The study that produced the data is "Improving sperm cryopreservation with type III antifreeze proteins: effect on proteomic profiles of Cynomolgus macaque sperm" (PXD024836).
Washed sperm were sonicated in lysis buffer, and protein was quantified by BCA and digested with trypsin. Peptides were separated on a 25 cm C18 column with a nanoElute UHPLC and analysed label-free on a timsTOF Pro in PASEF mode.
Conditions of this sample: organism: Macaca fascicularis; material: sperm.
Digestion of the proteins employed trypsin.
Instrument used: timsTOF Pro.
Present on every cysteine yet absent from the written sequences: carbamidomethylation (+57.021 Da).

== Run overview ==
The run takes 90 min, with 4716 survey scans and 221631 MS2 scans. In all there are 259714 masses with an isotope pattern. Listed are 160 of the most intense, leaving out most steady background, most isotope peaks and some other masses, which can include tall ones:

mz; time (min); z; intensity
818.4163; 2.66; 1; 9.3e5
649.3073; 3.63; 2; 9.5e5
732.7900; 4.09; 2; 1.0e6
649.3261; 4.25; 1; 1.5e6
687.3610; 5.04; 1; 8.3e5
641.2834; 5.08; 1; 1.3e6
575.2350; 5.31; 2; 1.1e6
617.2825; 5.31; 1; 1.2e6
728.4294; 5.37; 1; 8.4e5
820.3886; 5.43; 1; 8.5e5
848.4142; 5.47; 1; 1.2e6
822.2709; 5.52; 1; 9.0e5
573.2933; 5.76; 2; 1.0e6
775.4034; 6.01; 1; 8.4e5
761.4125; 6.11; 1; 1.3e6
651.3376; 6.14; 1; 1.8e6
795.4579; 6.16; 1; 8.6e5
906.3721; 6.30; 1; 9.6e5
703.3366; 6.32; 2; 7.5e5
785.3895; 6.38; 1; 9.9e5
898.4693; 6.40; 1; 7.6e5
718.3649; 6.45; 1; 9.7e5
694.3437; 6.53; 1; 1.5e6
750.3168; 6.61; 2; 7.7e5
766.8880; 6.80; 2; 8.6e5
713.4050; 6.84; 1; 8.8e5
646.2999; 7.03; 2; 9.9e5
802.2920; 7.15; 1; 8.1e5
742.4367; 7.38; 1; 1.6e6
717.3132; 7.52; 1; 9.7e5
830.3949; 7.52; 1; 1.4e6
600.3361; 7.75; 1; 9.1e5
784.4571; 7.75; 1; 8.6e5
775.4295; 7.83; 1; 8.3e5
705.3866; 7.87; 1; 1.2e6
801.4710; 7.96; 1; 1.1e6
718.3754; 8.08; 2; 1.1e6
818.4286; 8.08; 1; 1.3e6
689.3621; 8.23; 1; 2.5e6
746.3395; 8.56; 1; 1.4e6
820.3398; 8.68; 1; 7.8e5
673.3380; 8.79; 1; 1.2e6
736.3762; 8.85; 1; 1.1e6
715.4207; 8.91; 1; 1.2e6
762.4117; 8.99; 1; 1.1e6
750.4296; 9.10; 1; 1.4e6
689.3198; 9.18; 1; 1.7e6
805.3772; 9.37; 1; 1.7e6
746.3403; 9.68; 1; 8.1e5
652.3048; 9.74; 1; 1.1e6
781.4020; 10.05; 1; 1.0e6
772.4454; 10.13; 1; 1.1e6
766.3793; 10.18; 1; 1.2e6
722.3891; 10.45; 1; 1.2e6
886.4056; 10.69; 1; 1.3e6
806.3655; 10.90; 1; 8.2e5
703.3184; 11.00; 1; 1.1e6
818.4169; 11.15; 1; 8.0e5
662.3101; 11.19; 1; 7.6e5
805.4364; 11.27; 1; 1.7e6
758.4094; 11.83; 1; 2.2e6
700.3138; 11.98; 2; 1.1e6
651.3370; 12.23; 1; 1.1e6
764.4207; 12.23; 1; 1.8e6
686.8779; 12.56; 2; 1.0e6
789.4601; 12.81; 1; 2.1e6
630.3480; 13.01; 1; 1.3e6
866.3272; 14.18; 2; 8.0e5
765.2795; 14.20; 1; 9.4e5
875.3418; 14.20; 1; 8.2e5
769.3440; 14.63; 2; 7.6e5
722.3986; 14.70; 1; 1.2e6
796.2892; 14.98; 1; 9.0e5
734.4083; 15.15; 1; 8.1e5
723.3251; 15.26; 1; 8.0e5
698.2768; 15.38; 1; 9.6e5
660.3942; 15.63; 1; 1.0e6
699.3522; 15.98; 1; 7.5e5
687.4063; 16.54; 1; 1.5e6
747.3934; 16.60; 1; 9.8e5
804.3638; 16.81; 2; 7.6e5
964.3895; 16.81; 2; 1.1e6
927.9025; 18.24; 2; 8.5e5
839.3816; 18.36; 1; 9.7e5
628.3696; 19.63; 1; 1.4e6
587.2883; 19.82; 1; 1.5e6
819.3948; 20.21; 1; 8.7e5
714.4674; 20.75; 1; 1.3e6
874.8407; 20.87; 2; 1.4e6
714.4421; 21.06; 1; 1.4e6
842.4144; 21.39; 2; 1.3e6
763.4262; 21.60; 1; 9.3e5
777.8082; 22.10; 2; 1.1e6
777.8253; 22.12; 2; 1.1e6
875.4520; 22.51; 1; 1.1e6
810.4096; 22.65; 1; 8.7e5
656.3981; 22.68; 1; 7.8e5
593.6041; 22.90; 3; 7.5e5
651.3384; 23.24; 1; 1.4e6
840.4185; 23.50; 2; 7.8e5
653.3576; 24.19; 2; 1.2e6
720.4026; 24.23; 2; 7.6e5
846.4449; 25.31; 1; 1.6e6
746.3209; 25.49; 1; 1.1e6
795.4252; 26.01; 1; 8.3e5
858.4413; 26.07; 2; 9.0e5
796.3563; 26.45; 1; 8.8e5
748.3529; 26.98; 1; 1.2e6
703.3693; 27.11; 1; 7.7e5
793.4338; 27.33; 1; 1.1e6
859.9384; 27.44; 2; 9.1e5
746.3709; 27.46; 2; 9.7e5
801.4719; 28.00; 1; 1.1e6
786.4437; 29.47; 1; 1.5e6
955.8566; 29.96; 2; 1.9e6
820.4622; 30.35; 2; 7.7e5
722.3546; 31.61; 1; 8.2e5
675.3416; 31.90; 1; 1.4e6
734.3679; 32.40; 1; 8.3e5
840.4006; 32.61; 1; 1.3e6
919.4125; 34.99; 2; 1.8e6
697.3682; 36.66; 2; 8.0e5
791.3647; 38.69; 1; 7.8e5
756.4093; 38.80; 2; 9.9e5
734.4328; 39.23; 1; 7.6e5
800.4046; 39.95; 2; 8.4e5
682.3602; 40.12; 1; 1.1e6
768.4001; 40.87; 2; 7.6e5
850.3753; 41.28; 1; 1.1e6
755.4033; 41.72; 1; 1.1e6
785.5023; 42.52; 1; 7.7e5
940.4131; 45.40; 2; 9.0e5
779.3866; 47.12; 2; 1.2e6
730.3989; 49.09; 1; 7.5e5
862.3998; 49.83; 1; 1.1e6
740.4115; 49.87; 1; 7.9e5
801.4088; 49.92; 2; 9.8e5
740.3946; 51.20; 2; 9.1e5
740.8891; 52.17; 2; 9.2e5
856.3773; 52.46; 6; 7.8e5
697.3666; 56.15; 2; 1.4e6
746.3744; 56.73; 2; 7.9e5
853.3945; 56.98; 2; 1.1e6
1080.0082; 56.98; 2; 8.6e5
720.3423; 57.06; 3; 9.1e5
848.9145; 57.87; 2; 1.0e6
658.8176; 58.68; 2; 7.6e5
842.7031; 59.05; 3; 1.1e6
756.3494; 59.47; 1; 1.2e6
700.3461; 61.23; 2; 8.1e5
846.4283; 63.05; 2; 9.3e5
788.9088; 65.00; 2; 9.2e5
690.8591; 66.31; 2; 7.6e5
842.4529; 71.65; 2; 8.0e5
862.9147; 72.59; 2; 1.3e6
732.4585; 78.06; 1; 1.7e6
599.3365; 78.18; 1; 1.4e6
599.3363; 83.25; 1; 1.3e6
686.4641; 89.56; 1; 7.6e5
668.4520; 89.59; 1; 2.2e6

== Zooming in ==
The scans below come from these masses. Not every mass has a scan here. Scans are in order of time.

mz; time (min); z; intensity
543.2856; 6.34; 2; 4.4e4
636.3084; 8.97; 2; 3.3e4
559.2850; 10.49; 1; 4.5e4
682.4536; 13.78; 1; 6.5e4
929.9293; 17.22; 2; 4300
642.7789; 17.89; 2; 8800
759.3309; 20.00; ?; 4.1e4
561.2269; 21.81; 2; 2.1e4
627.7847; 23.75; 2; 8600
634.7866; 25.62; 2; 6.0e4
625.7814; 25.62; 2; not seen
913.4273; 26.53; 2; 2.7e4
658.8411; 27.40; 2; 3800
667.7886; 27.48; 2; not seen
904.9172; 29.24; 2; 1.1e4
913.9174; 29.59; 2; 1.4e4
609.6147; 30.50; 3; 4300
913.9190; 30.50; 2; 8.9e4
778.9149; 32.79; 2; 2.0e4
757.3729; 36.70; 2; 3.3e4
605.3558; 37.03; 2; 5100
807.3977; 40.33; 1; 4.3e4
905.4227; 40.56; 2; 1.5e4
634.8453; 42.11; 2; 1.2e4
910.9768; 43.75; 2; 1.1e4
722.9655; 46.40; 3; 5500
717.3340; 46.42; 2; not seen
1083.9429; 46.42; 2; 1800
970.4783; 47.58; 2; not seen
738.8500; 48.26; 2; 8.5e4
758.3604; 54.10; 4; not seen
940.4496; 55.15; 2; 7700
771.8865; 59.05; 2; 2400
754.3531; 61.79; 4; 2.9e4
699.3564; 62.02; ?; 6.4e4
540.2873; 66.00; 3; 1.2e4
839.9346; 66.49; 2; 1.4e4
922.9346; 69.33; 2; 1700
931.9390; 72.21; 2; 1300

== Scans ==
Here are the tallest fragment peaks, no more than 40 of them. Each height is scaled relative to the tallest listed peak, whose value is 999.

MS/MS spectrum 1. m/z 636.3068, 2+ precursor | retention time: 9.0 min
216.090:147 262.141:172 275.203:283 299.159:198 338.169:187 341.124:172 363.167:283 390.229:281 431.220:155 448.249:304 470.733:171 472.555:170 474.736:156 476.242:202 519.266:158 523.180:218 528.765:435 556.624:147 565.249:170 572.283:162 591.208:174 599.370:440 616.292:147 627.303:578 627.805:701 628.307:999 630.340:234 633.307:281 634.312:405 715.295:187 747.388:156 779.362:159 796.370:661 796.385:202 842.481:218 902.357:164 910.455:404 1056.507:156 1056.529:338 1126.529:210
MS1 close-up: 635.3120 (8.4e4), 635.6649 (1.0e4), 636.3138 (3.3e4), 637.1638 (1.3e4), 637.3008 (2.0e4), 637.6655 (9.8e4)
Fragment assignments:
275.203,y2
363.167,b3
390.229,y3
448.249,a4
476.242,b4
519.266,y4
528.765,y8++
572.283,y9++
616.292,y5-NH3
627.303,parent-H2O++
627.805,parent-NH3++
628.307,parent-NH3++ M+1
633.307,y5
779.362,y6-NH3
796.385,y6
1056.529,y8
1126.529,y9-NH3
Proposed sequence: QSFLYNEDKK, 99%

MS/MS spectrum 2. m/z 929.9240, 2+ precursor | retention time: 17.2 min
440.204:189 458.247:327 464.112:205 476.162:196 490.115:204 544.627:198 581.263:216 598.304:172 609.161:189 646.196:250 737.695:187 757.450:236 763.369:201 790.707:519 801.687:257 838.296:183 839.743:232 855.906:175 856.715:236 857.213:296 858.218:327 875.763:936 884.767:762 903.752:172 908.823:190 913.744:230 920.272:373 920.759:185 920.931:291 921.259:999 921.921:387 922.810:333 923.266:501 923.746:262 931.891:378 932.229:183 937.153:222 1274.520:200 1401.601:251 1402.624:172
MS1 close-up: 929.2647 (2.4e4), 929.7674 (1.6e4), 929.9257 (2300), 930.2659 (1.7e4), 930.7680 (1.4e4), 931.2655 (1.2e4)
Fragment assignments:
458.247,y3
763.369,y13++
838.296,b7
855.906,y15-NH3++
920.931,parent-H2O++
1401.601,b13
Proposed sequence: MTTTCQDAGHAVKPWR, 25%

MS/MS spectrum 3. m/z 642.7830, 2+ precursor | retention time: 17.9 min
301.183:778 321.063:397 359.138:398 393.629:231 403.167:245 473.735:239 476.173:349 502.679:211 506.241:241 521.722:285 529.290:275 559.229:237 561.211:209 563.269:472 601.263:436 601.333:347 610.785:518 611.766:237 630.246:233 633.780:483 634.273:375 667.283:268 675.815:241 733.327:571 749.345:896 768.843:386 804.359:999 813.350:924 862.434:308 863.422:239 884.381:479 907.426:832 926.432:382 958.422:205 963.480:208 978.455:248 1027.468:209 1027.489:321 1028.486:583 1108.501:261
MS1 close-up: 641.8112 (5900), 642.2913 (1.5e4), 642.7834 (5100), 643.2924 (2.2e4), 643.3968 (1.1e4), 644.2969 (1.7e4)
Fragment assignments:
359.138,b3
601.263,b5
610.785,parent-CH4SO++
633.780,parent-H2O++
634.273,parent-NH3++
667.283,y5-NH3
813.350,y6
862.434,y7-CH4SO
926.432,y7
963.480,y8-CH4SO
1027.489,y8
Proposed sequence: CPTLEQYAM[Oxidation]R, 90%

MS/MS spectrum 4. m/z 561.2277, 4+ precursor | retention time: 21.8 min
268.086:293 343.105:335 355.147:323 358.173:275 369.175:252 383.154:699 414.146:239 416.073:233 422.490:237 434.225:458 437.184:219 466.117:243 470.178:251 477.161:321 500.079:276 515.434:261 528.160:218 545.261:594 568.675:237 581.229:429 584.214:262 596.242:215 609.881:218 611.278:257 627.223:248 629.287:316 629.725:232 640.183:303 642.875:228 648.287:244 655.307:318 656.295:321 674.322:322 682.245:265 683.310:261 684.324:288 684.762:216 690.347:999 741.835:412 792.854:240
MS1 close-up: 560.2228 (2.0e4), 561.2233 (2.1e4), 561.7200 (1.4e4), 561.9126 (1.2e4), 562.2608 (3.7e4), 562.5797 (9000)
Fragment assignments: nothing assigned
Proposed sequence: no peptide assigned

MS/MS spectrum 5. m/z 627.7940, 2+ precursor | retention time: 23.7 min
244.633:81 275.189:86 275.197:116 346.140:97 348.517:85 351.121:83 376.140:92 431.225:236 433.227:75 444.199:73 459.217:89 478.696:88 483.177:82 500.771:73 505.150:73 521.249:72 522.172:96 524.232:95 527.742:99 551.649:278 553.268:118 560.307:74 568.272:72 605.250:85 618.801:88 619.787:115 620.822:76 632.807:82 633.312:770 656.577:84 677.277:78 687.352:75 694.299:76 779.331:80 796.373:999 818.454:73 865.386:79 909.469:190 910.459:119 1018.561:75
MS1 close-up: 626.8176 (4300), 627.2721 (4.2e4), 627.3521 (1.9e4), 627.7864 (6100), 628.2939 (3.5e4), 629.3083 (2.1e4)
Fragment assignments:
346.140,b3
431.225,a4
459.217,b4
605.250,b5-NH3
618.801,parent-H2O++
633.312,y5
796.373,y6
865.386,b7
909.469,y7
Proposed sequence: Q[Ammonia-loss]SFLYNEDKK, 20%; or PM[Oxidation]TLGYWNTR, 5%

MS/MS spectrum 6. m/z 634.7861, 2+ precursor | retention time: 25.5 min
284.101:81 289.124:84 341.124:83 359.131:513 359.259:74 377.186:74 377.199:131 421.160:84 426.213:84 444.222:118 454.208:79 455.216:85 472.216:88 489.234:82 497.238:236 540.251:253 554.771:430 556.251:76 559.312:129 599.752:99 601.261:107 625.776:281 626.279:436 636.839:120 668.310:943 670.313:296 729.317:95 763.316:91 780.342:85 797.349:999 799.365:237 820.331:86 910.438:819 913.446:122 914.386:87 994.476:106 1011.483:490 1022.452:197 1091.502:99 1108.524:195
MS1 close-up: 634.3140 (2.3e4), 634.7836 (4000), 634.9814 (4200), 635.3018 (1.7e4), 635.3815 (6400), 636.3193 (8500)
Compared with scan 3, the neutral mass is about 15.99 Da lighter. Shared peaks include that scan's b3 and b5. Moved by the same mass: scan 3's y6 to 797.349, y7 to 910.438, y8 to 1011.483.
Fragment assignments:
341.124,b3-H2O
359.131,b3
377.199,y3
444.222,a4
454.208,b4-H2O
472.216,b4
497.238,y8-H2O++
540.251,y4
554.771,y9++
601.261,b5
625.776,parent-H2O++
626.279,parent-NH3++
668.310,y5
729.317,b6
780.342,y6-NH3
797.349,y6
910.438,y7
994.476,y8-NH3
1011.483,y8
1091.502,y9-NH3
1108.524,y9
Proposed sequence: CPTLEQYAMR, 99%

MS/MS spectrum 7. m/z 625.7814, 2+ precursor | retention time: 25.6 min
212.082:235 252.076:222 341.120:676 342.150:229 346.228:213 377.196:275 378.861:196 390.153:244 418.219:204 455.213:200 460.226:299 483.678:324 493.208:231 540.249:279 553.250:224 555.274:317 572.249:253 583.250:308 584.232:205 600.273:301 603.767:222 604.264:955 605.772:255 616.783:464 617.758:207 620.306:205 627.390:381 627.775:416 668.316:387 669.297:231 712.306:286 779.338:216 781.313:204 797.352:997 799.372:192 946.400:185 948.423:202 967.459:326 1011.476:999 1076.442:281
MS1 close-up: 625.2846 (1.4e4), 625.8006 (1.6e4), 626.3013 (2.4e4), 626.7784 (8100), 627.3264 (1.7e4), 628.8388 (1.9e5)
Fragment assignments:
341.120,b3
377.196,y3
540.249,y4
583.250,b5
616.783,parent-H2O++
668.316,y5
779.338,y6-H2O
797.352,y6
1076.442,b9
Proposed sequence: CPT[Dehydrated]LEQYAMR, 35%

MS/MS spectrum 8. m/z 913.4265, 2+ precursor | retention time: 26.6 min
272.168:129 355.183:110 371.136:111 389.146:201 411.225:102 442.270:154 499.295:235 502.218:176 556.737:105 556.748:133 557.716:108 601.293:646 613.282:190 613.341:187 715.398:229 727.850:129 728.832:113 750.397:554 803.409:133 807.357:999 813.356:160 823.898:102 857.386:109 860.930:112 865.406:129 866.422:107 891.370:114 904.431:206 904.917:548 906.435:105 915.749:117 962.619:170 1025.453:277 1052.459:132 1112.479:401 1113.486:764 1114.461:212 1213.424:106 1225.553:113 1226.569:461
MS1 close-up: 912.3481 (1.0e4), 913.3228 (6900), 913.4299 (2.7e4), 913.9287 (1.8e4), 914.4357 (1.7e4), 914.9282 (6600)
Fragment assignments:
272.168,y2
355.183,b3-H2O
371.136,internal VCE-H2O
389.146,internal VCE
442.270,y4
499.295,y5
556.748,y10++
601.293,b5
613.282,y11++
613.341,y6
750.397,y7
807.357,y14++
865.406,y8
904.431,parent-H2O++
904.917,parent-NH3++
1025.453,y9
1112.479,y10
1225.553,y11
Proposed sequence: IVCEVLSCDHNGGLPR, 99%

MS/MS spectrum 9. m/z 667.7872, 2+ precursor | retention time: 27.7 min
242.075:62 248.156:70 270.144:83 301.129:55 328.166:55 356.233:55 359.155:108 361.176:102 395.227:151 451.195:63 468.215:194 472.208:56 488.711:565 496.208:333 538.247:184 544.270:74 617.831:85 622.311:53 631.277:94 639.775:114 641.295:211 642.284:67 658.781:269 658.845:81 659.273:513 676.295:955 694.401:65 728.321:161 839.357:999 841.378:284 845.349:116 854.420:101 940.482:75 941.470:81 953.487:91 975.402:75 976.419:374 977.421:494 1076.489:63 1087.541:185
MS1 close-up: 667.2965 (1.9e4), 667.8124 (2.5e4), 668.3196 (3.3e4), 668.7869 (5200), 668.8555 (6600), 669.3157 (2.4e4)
Fragment assignments:
242.075,b3-H2O
359.155,b4
361.176,y3
468.215,a5
472.208,y4-H2O
488.711,y7++
496.208,b5
538.247,y8++
631.277,a6
658.781,parent-H2O++
659.273,b6
676.295,y5
839.357,y6
845.349,b7
976.419,y7
Proposed sequence: GSDVHYWEEGR, 99%

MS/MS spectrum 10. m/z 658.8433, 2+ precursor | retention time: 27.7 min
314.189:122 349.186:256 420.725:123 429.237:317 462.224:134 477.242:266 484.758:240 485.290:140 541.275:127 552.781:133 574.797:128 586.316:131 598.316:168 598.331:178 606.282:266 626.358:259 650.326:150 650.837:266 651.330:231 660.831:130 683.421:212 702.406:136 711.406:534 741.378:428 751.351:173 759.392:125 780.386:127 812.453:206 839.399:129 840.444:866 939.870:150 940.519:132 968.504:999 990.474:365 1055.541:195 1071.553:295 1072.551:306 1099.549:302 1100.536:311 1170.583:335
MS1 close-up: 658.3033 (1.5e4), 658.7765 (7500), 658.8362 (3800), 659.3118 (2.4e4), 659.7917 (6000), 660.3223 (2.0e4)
Fragment assignments:
349.186,y3
420.725,b8++
477.242,y4
484.758,b9++
541.275,b10-H2O++
598.331,b6
606.282,y5
650.326,parent-NH3++
711.406,b7
812.453,a8
840.444,b8
968.504,b9
990.474,y9
1071.553,a10
1072.551,a10 M+1
1099.549,b10
1170.583,b11
Proposed sequence: GIRPSSLEQMAK, 99%

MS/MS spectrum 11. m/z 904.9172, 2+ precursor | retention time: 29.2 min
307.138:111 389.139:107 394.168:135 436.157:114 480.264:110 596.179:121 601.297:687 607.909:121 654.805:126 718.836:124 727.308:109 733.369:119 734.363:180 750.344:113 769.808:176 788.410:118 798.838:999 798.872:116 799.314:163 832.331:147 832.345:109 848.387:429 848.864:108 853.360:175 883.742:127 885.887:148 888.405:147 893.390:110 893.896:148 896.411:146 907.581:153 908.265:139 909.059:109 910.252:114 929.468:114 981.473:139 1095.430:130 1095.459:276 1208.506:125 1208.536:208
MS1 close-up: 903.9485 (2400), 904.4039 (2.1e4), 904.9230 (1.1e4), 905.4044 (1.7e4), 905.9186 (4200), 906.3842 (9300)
Fragment assignments:
601.297,b5
718.836,y13++
733.369,y7
798.838,y14++
848.387,y8
896.411,parent-NH3++
1095.459,y10
1208.536,y11
Proposed sequence: IVCEVLSCDHN[Ammonia-loss]GGLPR, 35%

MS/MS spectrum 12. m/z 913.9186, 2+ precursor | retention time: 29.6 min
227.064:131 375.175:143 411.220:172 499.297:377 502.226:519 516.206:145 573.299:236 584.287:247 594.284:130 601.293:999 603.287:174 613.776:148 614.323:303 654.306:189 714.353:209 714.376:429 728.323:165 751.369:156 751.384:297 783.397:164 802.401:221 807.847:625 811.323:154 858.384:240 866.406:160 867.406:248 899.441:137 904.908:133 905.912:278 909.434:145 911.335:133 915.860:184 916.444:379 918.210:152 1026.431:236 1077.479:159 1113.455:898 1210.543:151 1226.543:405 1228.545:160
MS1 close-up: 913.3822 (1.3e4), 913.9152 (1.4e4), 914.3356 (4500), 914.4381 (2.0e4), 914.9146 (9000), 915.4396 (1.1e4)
Against scan 8, this peptide measures about 0.98 Da heavier. The peaks in common include scan 8's b5 and y5. Shifted by that mass: scan 8's y6 to 614.323, y7 to 751.384, y8 to 866.406, y9 to 1026.431, y10 to 1113.455.
Fragment assignments:
499.297,y5
502.226,b4
573.299,a5
601.293,b5
613.776,y11++
614.323,y6
654.306,y12-H2O++
714.376,b6
751.384,y7
783.397,b7-H2O
807.847,y14++
866.406,y8
904.908,parent-H2O++
1026.431,y9
1113.455,y10
1226.543,y11
Proposed sequence: IVCEVLSCDHN[Deamidated]GGLPR, 99%

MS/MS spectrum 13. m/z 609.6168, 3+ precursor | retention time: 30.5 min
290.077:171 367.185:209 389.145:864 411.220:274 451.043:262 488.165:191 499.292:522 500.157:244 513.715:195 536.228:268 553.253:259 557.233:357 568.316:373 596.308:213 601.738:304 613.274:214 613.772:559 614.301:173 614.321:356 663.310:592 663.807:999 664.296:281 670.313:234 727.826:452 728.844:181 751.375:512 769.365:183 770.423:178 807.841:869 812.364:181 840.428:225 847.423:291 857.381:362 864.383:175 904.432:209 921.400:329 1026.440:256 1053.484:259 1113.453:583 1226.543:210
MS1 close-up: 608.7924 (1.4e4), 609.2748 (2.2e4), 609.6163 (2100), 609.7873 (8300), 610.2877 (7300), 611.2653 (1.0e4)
Same neutral mass as scan 12, at another charge. Recurring here: that scan's y5, y6, y7, y9, y10, y11, y11++ and y14++.
Fragment assignments:
290.077,internal CE
389.145,internal VCE
499.292,y5
513.715,y9++
557.233,y10++
613.772,y11++
614.321,y6
663.310,y12++
727.826,y13++
751.375,y7
807.841,y14++
857.381,y15++
1026.440,y9
1113.453,y10
1226.543,y11
Proposed sequence: IVCEVLSCDHN[Deamidated]GGLPR, 90%

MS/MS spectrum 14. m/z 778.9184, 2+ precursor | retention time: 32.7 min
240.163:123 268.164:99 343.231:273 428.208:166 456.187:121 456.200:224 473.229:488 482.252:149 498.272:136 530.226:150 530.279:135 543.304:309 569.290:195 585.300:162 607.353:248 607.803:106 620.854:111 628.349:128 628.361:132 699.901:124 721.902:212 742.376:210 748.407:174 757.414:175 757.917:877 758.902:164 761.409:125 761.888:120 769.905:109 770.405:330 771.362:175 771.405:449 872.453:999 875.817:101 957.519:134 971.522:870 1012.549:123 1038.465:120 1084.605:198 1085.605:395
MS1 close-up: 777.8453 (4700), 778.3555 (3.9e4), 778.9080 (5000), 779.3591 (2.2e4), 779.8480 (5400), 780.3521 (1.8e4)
Fragment assignments:
343.231,y3
456.200,b4-NH3
473.229,b4
569.290,b5-NH3
607.803,b11++
628.361,y11++
769.905,parent-H2O++
770.405,parent-NH3++
872.453,y8
971.522,y9
1084.605,y10
Proposed sequence: DSVK[Carbamyl]IVGSTHFPVK, 40%

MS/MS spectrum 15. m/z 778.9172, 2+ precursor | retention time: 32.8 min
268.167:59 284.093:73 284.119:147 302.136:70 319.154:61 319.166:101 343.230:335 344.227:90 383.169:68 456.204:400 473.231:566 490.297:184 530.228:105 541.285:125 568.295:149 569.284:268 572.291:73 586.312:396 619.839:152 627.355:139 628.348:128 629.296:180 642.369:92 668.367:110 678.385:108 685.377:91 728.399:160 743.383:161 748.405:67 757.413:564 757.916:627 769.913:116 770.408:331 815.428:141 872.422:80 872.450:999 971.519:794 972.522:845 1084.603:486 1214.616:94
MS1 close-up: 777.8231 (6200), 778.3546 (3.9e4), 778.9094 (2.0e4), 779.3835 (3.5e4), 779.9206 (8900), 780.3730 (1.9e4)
Fragment assignments:
284.119,b3-H2O
343.230,y3
456.204,b4-NH3
473.231,b4
490.297,y4
569.284,b5-NH3
586.312,b5
619.839,y11-NH3++
627.355,y5
628.348,y11++
685.377,b6
728.399,y6
769.913,parent-H2O++
770.408,parent-NH3++
815.428,y7
872.450,y8
971.519,y9
972.522,y9 M+1
1084.603,y10
Proposed sequence: DSVK[Carbamyl]IVGSTHFPVK, 90%

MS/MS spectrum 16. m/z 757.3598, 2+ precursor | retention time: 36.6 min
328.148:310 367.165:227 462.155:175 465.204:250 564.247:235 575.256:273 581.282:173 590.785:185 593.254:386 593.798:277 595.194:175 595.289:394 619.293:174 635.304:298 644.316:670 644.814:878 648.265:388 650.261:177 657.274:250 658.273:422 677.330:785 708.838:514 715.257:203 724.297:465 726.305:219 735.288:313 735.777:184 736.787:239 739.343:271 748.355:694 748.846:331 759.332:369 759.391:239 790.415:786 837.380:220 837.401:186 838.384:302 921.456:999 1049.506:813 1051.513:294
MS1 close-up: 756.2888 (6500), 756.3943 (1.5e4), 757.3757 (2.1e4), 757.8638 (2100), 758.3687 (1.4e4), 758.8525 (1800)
Fragment assignments:
328.148,b3
465.204,b4
564.247,y4
575.256,b5-H2O
581.282,b10-H2O++
593.254,b5
593.798,y9++
635.304,y10-H2O++
644.316,y10++
644.814,y10++ M+1
677.330,y5
708.838,y11++
724.297,b6
748.355,parent-H2O++
748.846,parent-NH3++
790.415,y6
837.401,b7
921.456,y7
1049.506,y8
Proposed sequence: PETHQMLLQTCR, 99%

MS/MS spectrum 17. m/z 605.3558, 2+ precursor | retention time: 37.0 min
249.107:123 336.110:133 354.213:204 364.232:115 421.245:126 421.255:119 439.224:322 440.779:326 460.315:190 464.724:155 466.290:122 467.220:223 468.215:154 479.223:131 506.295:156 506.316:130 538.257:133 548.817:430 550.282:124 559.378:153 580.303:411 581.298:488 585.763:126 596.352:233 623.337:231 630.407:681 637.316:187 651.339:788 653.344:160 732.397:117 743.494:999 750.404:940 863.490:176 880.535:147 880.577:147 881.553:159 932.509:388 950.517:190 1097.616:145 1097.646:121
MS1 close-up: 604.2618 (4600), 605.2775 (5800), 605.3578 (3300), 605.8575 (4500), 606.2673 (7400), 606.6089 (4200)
Fragment assignments:
439.224,a4
440.779,y8++
460.315,y4
467.220,b4
548.817,y10++
559.378,y5
580.303,b5
596.352,parent-H2O++
630.407,y6
651.339,b6
732.397,b7-H2O
743.494,y7
750.404,b7
863.490,b8
932.509,b9-H2O
950.517,b9
Proposed sequence: ISEHLAVISIK, 99%

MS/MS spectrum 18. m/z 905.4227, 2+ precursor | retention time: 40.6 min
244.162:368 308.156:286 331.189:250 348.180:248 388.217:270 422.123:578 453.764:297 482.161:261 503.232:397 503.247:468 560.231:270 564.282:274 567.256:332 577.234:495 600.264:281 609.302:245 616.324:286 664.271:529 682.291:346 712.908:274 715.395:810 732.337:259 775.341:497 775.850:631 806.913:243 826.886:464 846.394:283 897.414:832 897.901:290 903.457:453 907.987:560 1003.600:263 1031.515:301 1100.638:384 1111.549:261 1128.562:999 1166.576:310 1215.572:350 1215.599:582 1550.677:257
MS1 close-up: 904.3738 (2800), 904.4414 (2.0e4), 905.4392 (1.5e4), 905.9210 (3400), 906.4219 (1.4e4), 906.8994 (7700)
Fragment assignments:
244.162,y2
388.217,y4
503.247,y5
577.234,b5-H2O
616.324,y6
664.271,b6-H2O
682.291,b6
715.395,y7
775.341,y15++
903.457,y9
1031.515,y10
1111.549,y11-NH3
1128.562,y11
1215.599,y12
Proposed sequence: LFSSCSPQGMVLDGSPK, 99%

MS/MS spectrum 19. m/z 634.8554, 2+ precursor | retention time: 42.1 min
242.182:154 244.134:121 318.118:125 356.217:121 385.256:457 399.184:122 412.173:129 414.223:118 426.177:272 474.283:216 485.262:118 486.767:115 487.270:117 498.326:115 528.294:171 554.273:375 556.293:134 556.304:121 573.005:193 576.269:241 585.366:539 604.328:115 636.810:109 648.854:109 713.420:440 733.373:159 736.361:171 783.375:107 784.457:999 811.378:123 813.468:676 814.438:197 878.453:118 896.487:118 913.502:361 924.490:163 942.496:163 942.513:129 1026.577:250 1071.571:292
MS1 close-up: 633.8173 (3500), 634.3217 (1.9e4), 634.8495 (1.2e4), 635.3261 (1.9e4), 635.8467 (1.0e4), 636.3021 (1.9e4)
Fragment assignments:
356.217,b3
385.256,y3
485.262,b4
498.326,y4
528.294,a5
556.293,b5
585.366,y5
713.420,y6
784.457,y7
896.487,y8-NH3
913.502,y8
1026.577,y9
Proposed sequence: ELLEAQSIPLR, 99%

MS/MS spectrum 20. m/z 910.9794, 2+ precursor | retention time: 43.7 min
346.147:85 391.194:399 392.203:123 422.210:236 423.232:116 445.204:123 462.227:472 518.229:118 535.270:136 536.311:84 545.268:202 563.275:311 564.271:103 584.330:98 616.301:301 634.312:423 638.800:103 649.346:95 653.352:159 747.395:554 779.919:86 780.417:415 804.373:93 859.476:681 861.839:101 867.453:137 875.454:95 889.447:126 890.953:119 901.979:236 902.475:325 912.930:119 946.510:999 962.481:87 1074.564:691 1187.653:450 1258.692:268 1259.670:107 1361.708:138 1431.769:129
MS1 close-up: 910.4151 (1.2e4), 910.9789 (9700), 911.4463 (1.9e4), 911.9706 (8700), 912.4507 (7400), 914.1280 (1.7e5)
Fragment assignments:
391.194,b3
445.204,b4-NH3
462.227,b4
545.268,b5-H2O
563.275,b5
616.301,b6-H2O
634.312,b6
649.346,y6
747.395,b7
779.919,y15++
859.476,y8
875.454,b8
901.979,parent-H2O++
902.475,parent-NH3++
946.510,y9
962.481,b9
1074.564,y10
1187.653,y11
1258.692,y12
Proposed sequence: YVQATALQSPLNLSSTK, 99%

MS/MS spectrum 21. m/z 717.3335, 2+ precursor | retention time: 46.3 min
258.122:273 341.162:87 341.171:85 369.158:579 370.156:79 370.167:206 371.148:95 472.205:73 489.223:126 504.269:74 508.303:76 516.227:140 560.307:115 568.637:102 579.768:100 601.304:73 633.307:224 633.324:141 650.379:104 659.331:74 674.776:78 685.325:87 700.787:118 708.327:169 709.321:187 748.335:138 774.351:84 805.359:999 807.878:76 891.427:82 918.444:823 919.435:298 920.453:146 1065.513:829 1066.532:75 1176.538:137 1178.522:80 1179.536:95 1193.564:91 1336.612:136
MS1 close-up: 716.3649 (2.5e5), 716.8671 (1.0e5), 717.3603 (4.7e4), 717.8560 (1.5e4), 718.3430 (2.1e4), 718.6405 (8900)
Fragment assignments:
258.122,b2
504.269,y4
579.768,y11-NH3++
633.324,y5
685.325,b7
708.327,parent-NH3++
748.335,y6
Proposed sequence: WAADLGADEESIR with an M+1 precursor, 75%

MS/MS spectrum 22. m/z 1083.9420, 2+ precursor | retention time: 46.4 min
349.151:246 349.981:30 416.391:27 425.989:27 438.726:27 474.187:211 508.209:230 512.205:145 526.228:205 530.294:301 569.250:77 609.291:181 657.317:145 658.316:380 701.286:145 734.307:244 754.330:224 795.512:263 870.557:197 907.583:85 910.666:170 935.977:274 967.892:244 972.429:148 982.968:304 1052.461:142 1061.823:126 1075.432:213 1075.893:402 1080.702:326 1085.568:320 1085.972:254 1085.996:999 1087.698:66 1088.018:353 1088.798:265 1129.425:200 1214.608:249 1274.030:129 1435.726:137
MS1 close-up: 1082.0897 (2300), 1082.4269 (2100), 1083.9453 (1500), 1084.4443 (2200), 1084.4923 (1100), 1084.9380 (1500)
Fragment assignments:
512.205,b4
609.291,y5
754.330,b6
1075.432,parent-NH3++
1129.425,y9
Proposed sequence: SFNYIEFHCNMDGYVDR, 90%

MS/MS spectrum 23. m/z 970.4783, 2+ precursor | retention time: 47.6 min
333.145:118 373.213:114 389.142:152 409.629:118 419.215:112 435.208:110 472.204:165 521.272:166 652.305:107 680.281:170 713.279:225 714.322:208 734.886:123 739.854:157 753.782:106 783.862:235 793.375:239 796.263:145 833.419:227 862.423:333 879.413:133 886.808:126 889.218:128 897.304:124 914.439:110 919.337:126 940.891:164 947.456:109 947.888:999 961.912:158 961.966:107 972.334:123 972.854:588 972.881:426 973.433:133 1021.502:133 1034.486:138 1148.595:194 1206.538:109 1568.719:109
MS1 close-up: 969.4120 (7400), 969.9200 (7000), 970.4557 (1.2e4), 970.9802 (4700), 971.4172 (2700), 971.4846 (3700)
Fragment assignments:
472.204,b4
680.281,b6
734.886,y13++
793.375,b7
833.419,y7
961.966,parent-NH3++
1034.486,y9
Proposed sequence: DLDQAHLLNSLGYNPNR, 90%

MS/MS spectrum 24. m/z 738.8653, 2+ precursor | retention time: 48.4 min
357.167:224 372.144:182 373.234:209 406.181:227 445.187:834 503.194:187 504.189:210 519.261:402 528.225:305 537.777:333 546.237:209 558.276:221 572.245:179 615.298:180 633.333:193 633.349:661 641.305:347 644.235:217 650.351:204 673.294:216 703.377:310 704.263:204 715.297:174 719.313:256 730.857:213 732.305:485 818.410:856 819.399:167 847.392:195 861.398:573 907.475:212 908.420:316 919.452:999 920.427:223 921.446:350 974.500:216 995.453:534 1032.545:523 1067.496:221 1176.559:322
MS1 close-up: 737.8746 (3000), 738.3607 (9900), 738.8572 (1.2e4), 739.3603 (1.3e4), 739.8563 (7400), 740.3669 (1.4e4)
Fragment assignments:
406.181,y3
445.187,b4
519.261,y4
558.276,b5
641.305,b6-H2O
703.377,y6
818.410,y7
919.452,y8
1032.545,y9
Proposed sequence: ITDDLTDAIICAR, 90%

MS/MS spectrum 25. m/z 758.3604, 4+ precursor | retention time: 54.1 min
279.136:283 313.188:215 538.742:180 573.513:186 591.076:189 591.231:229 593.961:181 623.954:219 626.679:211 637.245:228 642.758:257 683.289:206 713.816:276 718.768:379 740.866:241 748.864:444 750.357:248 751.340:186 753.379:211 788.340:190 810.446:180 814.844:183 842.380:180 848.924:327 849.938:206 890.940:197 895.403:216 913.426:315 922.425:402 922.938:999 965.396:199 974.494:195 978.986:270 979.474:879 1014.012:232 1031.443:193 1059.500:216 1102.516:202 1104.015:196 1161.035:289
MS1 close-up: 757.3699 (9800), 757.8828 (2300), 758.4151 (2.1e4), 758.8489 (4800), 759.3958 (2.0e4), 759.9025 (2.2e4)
Fragment assignments:
313.188,b3
748.864,y13++
810.446,y7
848.924,y15++
978.986,y17++
1102.516,y19++
Proposed sequence: IQAIDATNSCIM[Oxidation]SIGFDHMVGLQHVEK, 60%

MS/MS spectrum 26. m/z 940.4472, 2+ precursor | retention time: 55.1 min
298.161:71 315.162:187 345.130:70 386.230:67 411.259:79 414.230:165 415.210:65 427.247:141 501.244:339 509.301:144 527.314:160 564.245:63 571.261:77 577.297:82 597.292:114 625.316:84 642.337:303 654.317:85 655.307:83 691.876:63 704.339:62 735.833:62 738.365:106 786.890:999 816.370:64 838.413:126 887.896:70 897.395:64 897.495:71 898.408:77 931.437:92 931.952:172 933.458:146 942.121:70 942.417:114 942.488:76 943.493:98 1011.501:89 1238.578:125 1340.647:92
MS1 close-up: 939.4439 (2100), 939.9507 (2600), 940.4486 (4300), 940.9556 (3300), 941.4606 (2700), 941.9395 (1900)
Fragment assignments:
315.162,b3
414.230,b4
427.247,internal VVLD
509.301,b5-H2O
527.314,b5
571.261,y10++
597.292,y5
625.316,b6-NH3
642.337,b6
654.317,y6
897.395,y8
931.437,parent-H2O++
1238.578,y11
Proposed sequence: QSVVLDPMLQDGTFSSR, 90%

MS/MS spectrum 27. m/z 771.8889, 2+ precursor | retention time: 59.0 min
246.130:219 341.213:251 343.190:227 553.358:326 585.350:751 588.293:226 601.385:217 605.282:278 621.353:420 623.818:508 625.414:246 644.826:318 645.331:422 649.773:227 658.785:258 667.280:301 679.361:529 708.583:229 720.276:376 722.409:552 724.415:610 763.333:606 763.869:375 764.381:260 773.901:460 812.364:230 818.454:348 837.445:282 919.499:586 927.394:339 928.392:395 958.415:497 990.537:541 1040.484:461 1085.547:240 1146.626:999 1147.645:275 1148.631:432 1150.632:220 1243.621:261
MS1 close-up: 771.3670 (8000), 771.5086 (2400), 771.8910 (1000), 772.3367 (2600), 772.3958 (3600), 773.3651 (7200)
Fragment assignments:
585.350,y5
722.409,y6
837.445,y7
958.415,b9
1085.547,y9
1243.621,y11
Proposed sequence: GEIASTFDHPELVK, 75%

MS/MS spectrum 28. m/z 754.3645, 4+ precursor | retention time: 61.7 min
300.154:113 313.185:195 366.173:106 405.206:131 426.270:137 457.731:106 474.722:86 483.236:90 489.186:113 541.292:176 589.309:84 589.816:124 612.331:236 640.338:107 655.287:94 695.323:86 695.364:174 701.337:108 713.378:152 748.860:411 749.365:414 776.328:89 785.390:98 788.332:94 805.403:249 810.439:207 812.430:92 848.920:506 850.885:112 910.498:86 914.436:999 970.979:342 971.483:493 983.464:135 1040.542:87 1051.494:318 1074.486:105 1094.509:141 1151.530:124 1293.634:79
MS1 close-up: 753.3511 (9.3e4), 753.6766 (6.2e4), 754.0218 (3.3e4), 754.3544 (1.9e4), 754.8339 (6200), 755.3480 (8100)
Fragment assignments:
300.154,internal AID
313.185,b3
366.173,internal HVE
405.206,internal SIGF
426.270,b4
541.292,b5
589.309,y10++
612.331,b6
640.338,y5
695.364,b7-H2O
713.378,b7
748.860,y13++
749.365,y13++ M+1
805.403,y14++
810.439,y7
848.920,y15++
914.436,y16++
970.979,y17++
971.483,y17++ M+1
1040.542,y9
1074.486,b10
1094.509,y19++
1151.530,y20++
Proposed sequence: IQAIDATNSCIMSIGFDHMVGLQHVEK, 99%

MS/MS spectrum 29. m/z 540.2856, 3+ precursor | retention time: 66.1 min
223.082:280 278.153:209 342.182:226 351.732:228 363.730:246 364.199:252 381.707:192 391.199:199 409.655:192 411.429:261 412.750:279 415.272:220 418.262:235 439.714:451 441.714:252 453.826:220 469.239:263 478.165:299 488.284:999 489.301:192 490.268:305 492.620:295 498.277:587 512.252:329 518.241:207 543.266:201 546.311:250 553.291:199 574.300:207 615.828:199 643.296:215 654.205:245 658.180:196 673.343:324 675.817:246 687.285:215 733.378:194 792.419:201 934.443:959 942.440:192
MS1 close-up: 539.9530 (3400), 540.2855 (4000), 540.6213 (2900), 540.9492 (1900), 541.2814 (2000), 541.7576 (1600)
Fragment assignments: nothing assigned
Proposed sequence: unidentified

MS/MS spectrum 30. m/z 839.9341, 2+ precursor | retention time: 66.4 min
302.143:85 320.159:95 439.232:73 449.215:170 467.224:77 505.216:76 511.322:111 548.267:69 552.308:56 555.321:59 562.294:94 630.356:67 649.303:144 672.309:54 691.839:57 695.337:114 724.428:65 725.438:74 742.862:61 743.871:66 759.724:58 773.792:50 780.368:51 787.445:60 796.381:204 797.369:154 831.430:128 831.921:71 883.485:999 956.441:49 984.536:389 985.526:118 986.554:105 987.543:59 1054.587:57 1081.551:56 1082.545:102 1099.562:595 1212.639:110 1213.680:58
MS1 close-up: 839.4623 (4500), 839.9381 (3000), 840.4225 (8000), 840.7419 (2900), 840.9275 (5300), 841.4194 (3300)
Fragment assignments:
302.143,b3-H2O
320.159,b3
439.232,a4
449.215,b4-H2O
467.224,b4
562.294,b5-H2O
630.356,y5
695.337,b6
796.381,b7
831.430,parent-NH3++
883.485,y8
984.536,y9
1081.551,y10-H2O
1082.545,y10-NH3
1099.562,y10
1212.639,y11
Proposed sequence: FATFLDTPGVENLVR, 90%

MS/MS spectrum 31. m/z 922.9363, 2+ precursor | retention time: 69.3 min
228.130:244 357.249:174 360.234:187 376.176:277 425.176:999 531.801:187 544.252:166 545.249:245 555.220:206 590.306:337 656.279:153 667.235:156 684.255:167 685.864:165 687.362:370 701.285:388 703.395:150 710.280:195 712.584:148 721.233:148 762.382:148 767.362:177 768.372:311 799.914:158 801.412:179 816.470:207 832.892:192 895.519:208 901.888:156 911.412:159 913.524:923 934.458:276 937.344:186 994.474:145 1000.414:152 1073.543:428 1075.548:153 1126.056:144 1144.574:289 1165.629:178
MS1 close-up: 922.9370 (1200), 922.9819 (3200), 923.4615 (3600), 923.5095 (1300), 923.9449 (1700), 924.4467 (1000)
Fragment assignments:
425.176,b3
555.220,b4-NH3
590.306,y5
684.255,b5-NH3
701.285,b5
703.395,y6
816.470,y7
832.892,y14-NH3++
895.519,y8-H2O
913.524,y8
1073.543,y9
Proposed sequence: YFNFEACPLLENISK, 90%

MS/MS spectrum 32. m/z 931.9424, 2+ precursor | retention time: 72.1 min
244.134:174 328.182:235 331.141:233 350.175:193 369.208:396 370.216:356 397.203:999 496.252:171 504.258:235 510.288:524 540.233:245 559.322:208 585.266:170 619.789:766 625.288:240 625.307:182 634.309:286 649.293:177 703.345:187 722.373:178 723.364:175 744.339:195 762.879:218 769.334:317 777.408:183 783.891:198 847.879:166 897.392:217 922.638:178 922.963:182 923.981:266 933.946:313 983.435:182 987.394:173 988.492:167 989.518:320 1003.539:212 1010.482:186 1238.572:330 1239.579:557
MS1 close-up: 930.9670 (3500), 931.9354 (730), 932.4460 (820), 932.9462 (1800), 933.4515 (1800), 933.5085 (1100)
Fragment assignments:
244.134,y2-H2O
328.182,internal VLD
369.208,a4
397.203,b4
496.252,y4
510.288,b5
585.266,internal PMLQD
619.789,y11++
625.307,b6
722.373,b7
769.334,y7
897.392,y8
922.963,parent-H2O++
1010.482,y9
1238.572,y11
Proposed sequence: [Gln->pyro-Glu]-QSVVLDPMLQDGTFSSR, 99%

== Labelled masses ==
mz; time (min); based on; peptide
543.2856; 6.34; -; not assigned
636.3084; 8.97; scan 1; QSFLYNEDKK
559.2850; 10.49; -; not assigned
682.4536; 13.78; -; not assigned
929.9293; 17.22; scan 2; MTTTCQDAGHAVKPWR (only a guess)
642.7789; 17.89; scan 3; CPTLEQYAM[Oxidation]R
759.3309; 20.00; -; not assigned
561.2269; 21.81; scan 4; not assigned
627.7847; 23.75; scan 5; Q[Ammonia-loss]SFLYNEDKK (only a guess)
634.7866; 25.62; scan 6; CPTLEQYAMR
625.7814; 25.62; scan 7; CPT[Dehydrated]LEQYAMR (only a guess)
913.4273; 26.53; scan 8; IVCEVLSCDHNGGLPR
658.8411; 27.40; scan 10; GIRPSSLEQMAK
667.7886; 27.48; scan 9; GSDVHYWEEGR
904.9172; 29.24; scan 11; IVCEVLSCDHN[Ammonia-loss]GGLPR (only a guess)
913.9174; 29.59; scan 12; IVCEVLSCDHN[Deamidated]GGLPR
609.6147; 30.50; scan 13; IVCEVLSCDHN[Deamidated]GGLPR
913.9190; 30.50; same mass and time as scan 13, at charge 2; IVCEVLSCDHN[Deamidated]GGLPR
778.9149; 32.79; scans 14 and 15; DSVK[Carbamyl]IVGSTHFPVK
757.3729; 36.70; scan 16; PETHQMLLQTCR
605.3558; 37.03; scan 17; ISEHLAVISIK
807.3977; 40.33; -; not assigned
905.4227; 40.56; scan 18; LFSSCSPQGMVLDGSPK
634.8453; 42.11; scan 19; ELLEAQSIPLR
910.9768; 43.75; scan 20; YVQATALQSPLNLSSTK
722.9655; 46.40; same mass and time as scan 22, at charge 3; SFNYIEFHCNMDGYVDR
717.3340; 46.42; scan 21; WAADLGADEESIR with an M+1 precursor (uncertain)
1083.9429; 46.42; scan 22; SFNYIEFHCNMDGYVDR
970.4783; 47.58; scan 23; DLDQAHLLNSLGYNPNR
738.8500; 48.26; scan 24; ITDDLTDAIICAR
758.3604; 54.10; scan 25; IQAIDATNSCIM[Oxidation]SIGFDHMVGLQHVEK (uncertain)
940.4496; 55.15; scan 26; QSVVLDPMLQDGTFSSR
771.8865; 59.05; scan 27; GEIASTFDHPELVK (uncertain)
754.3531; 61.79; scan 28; IQAIDATNSCIMSIGFDHMVGLQHVEK
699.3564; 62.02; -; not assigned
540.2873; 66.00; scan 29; not assigned
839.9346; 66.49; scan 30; FATFLDTPGVENLVR
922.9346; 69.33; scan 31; YFNFEACPLLENISK
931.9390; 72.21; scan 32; [Gln->pyro-Glu]-QSVVLDPMLQDGTFSSR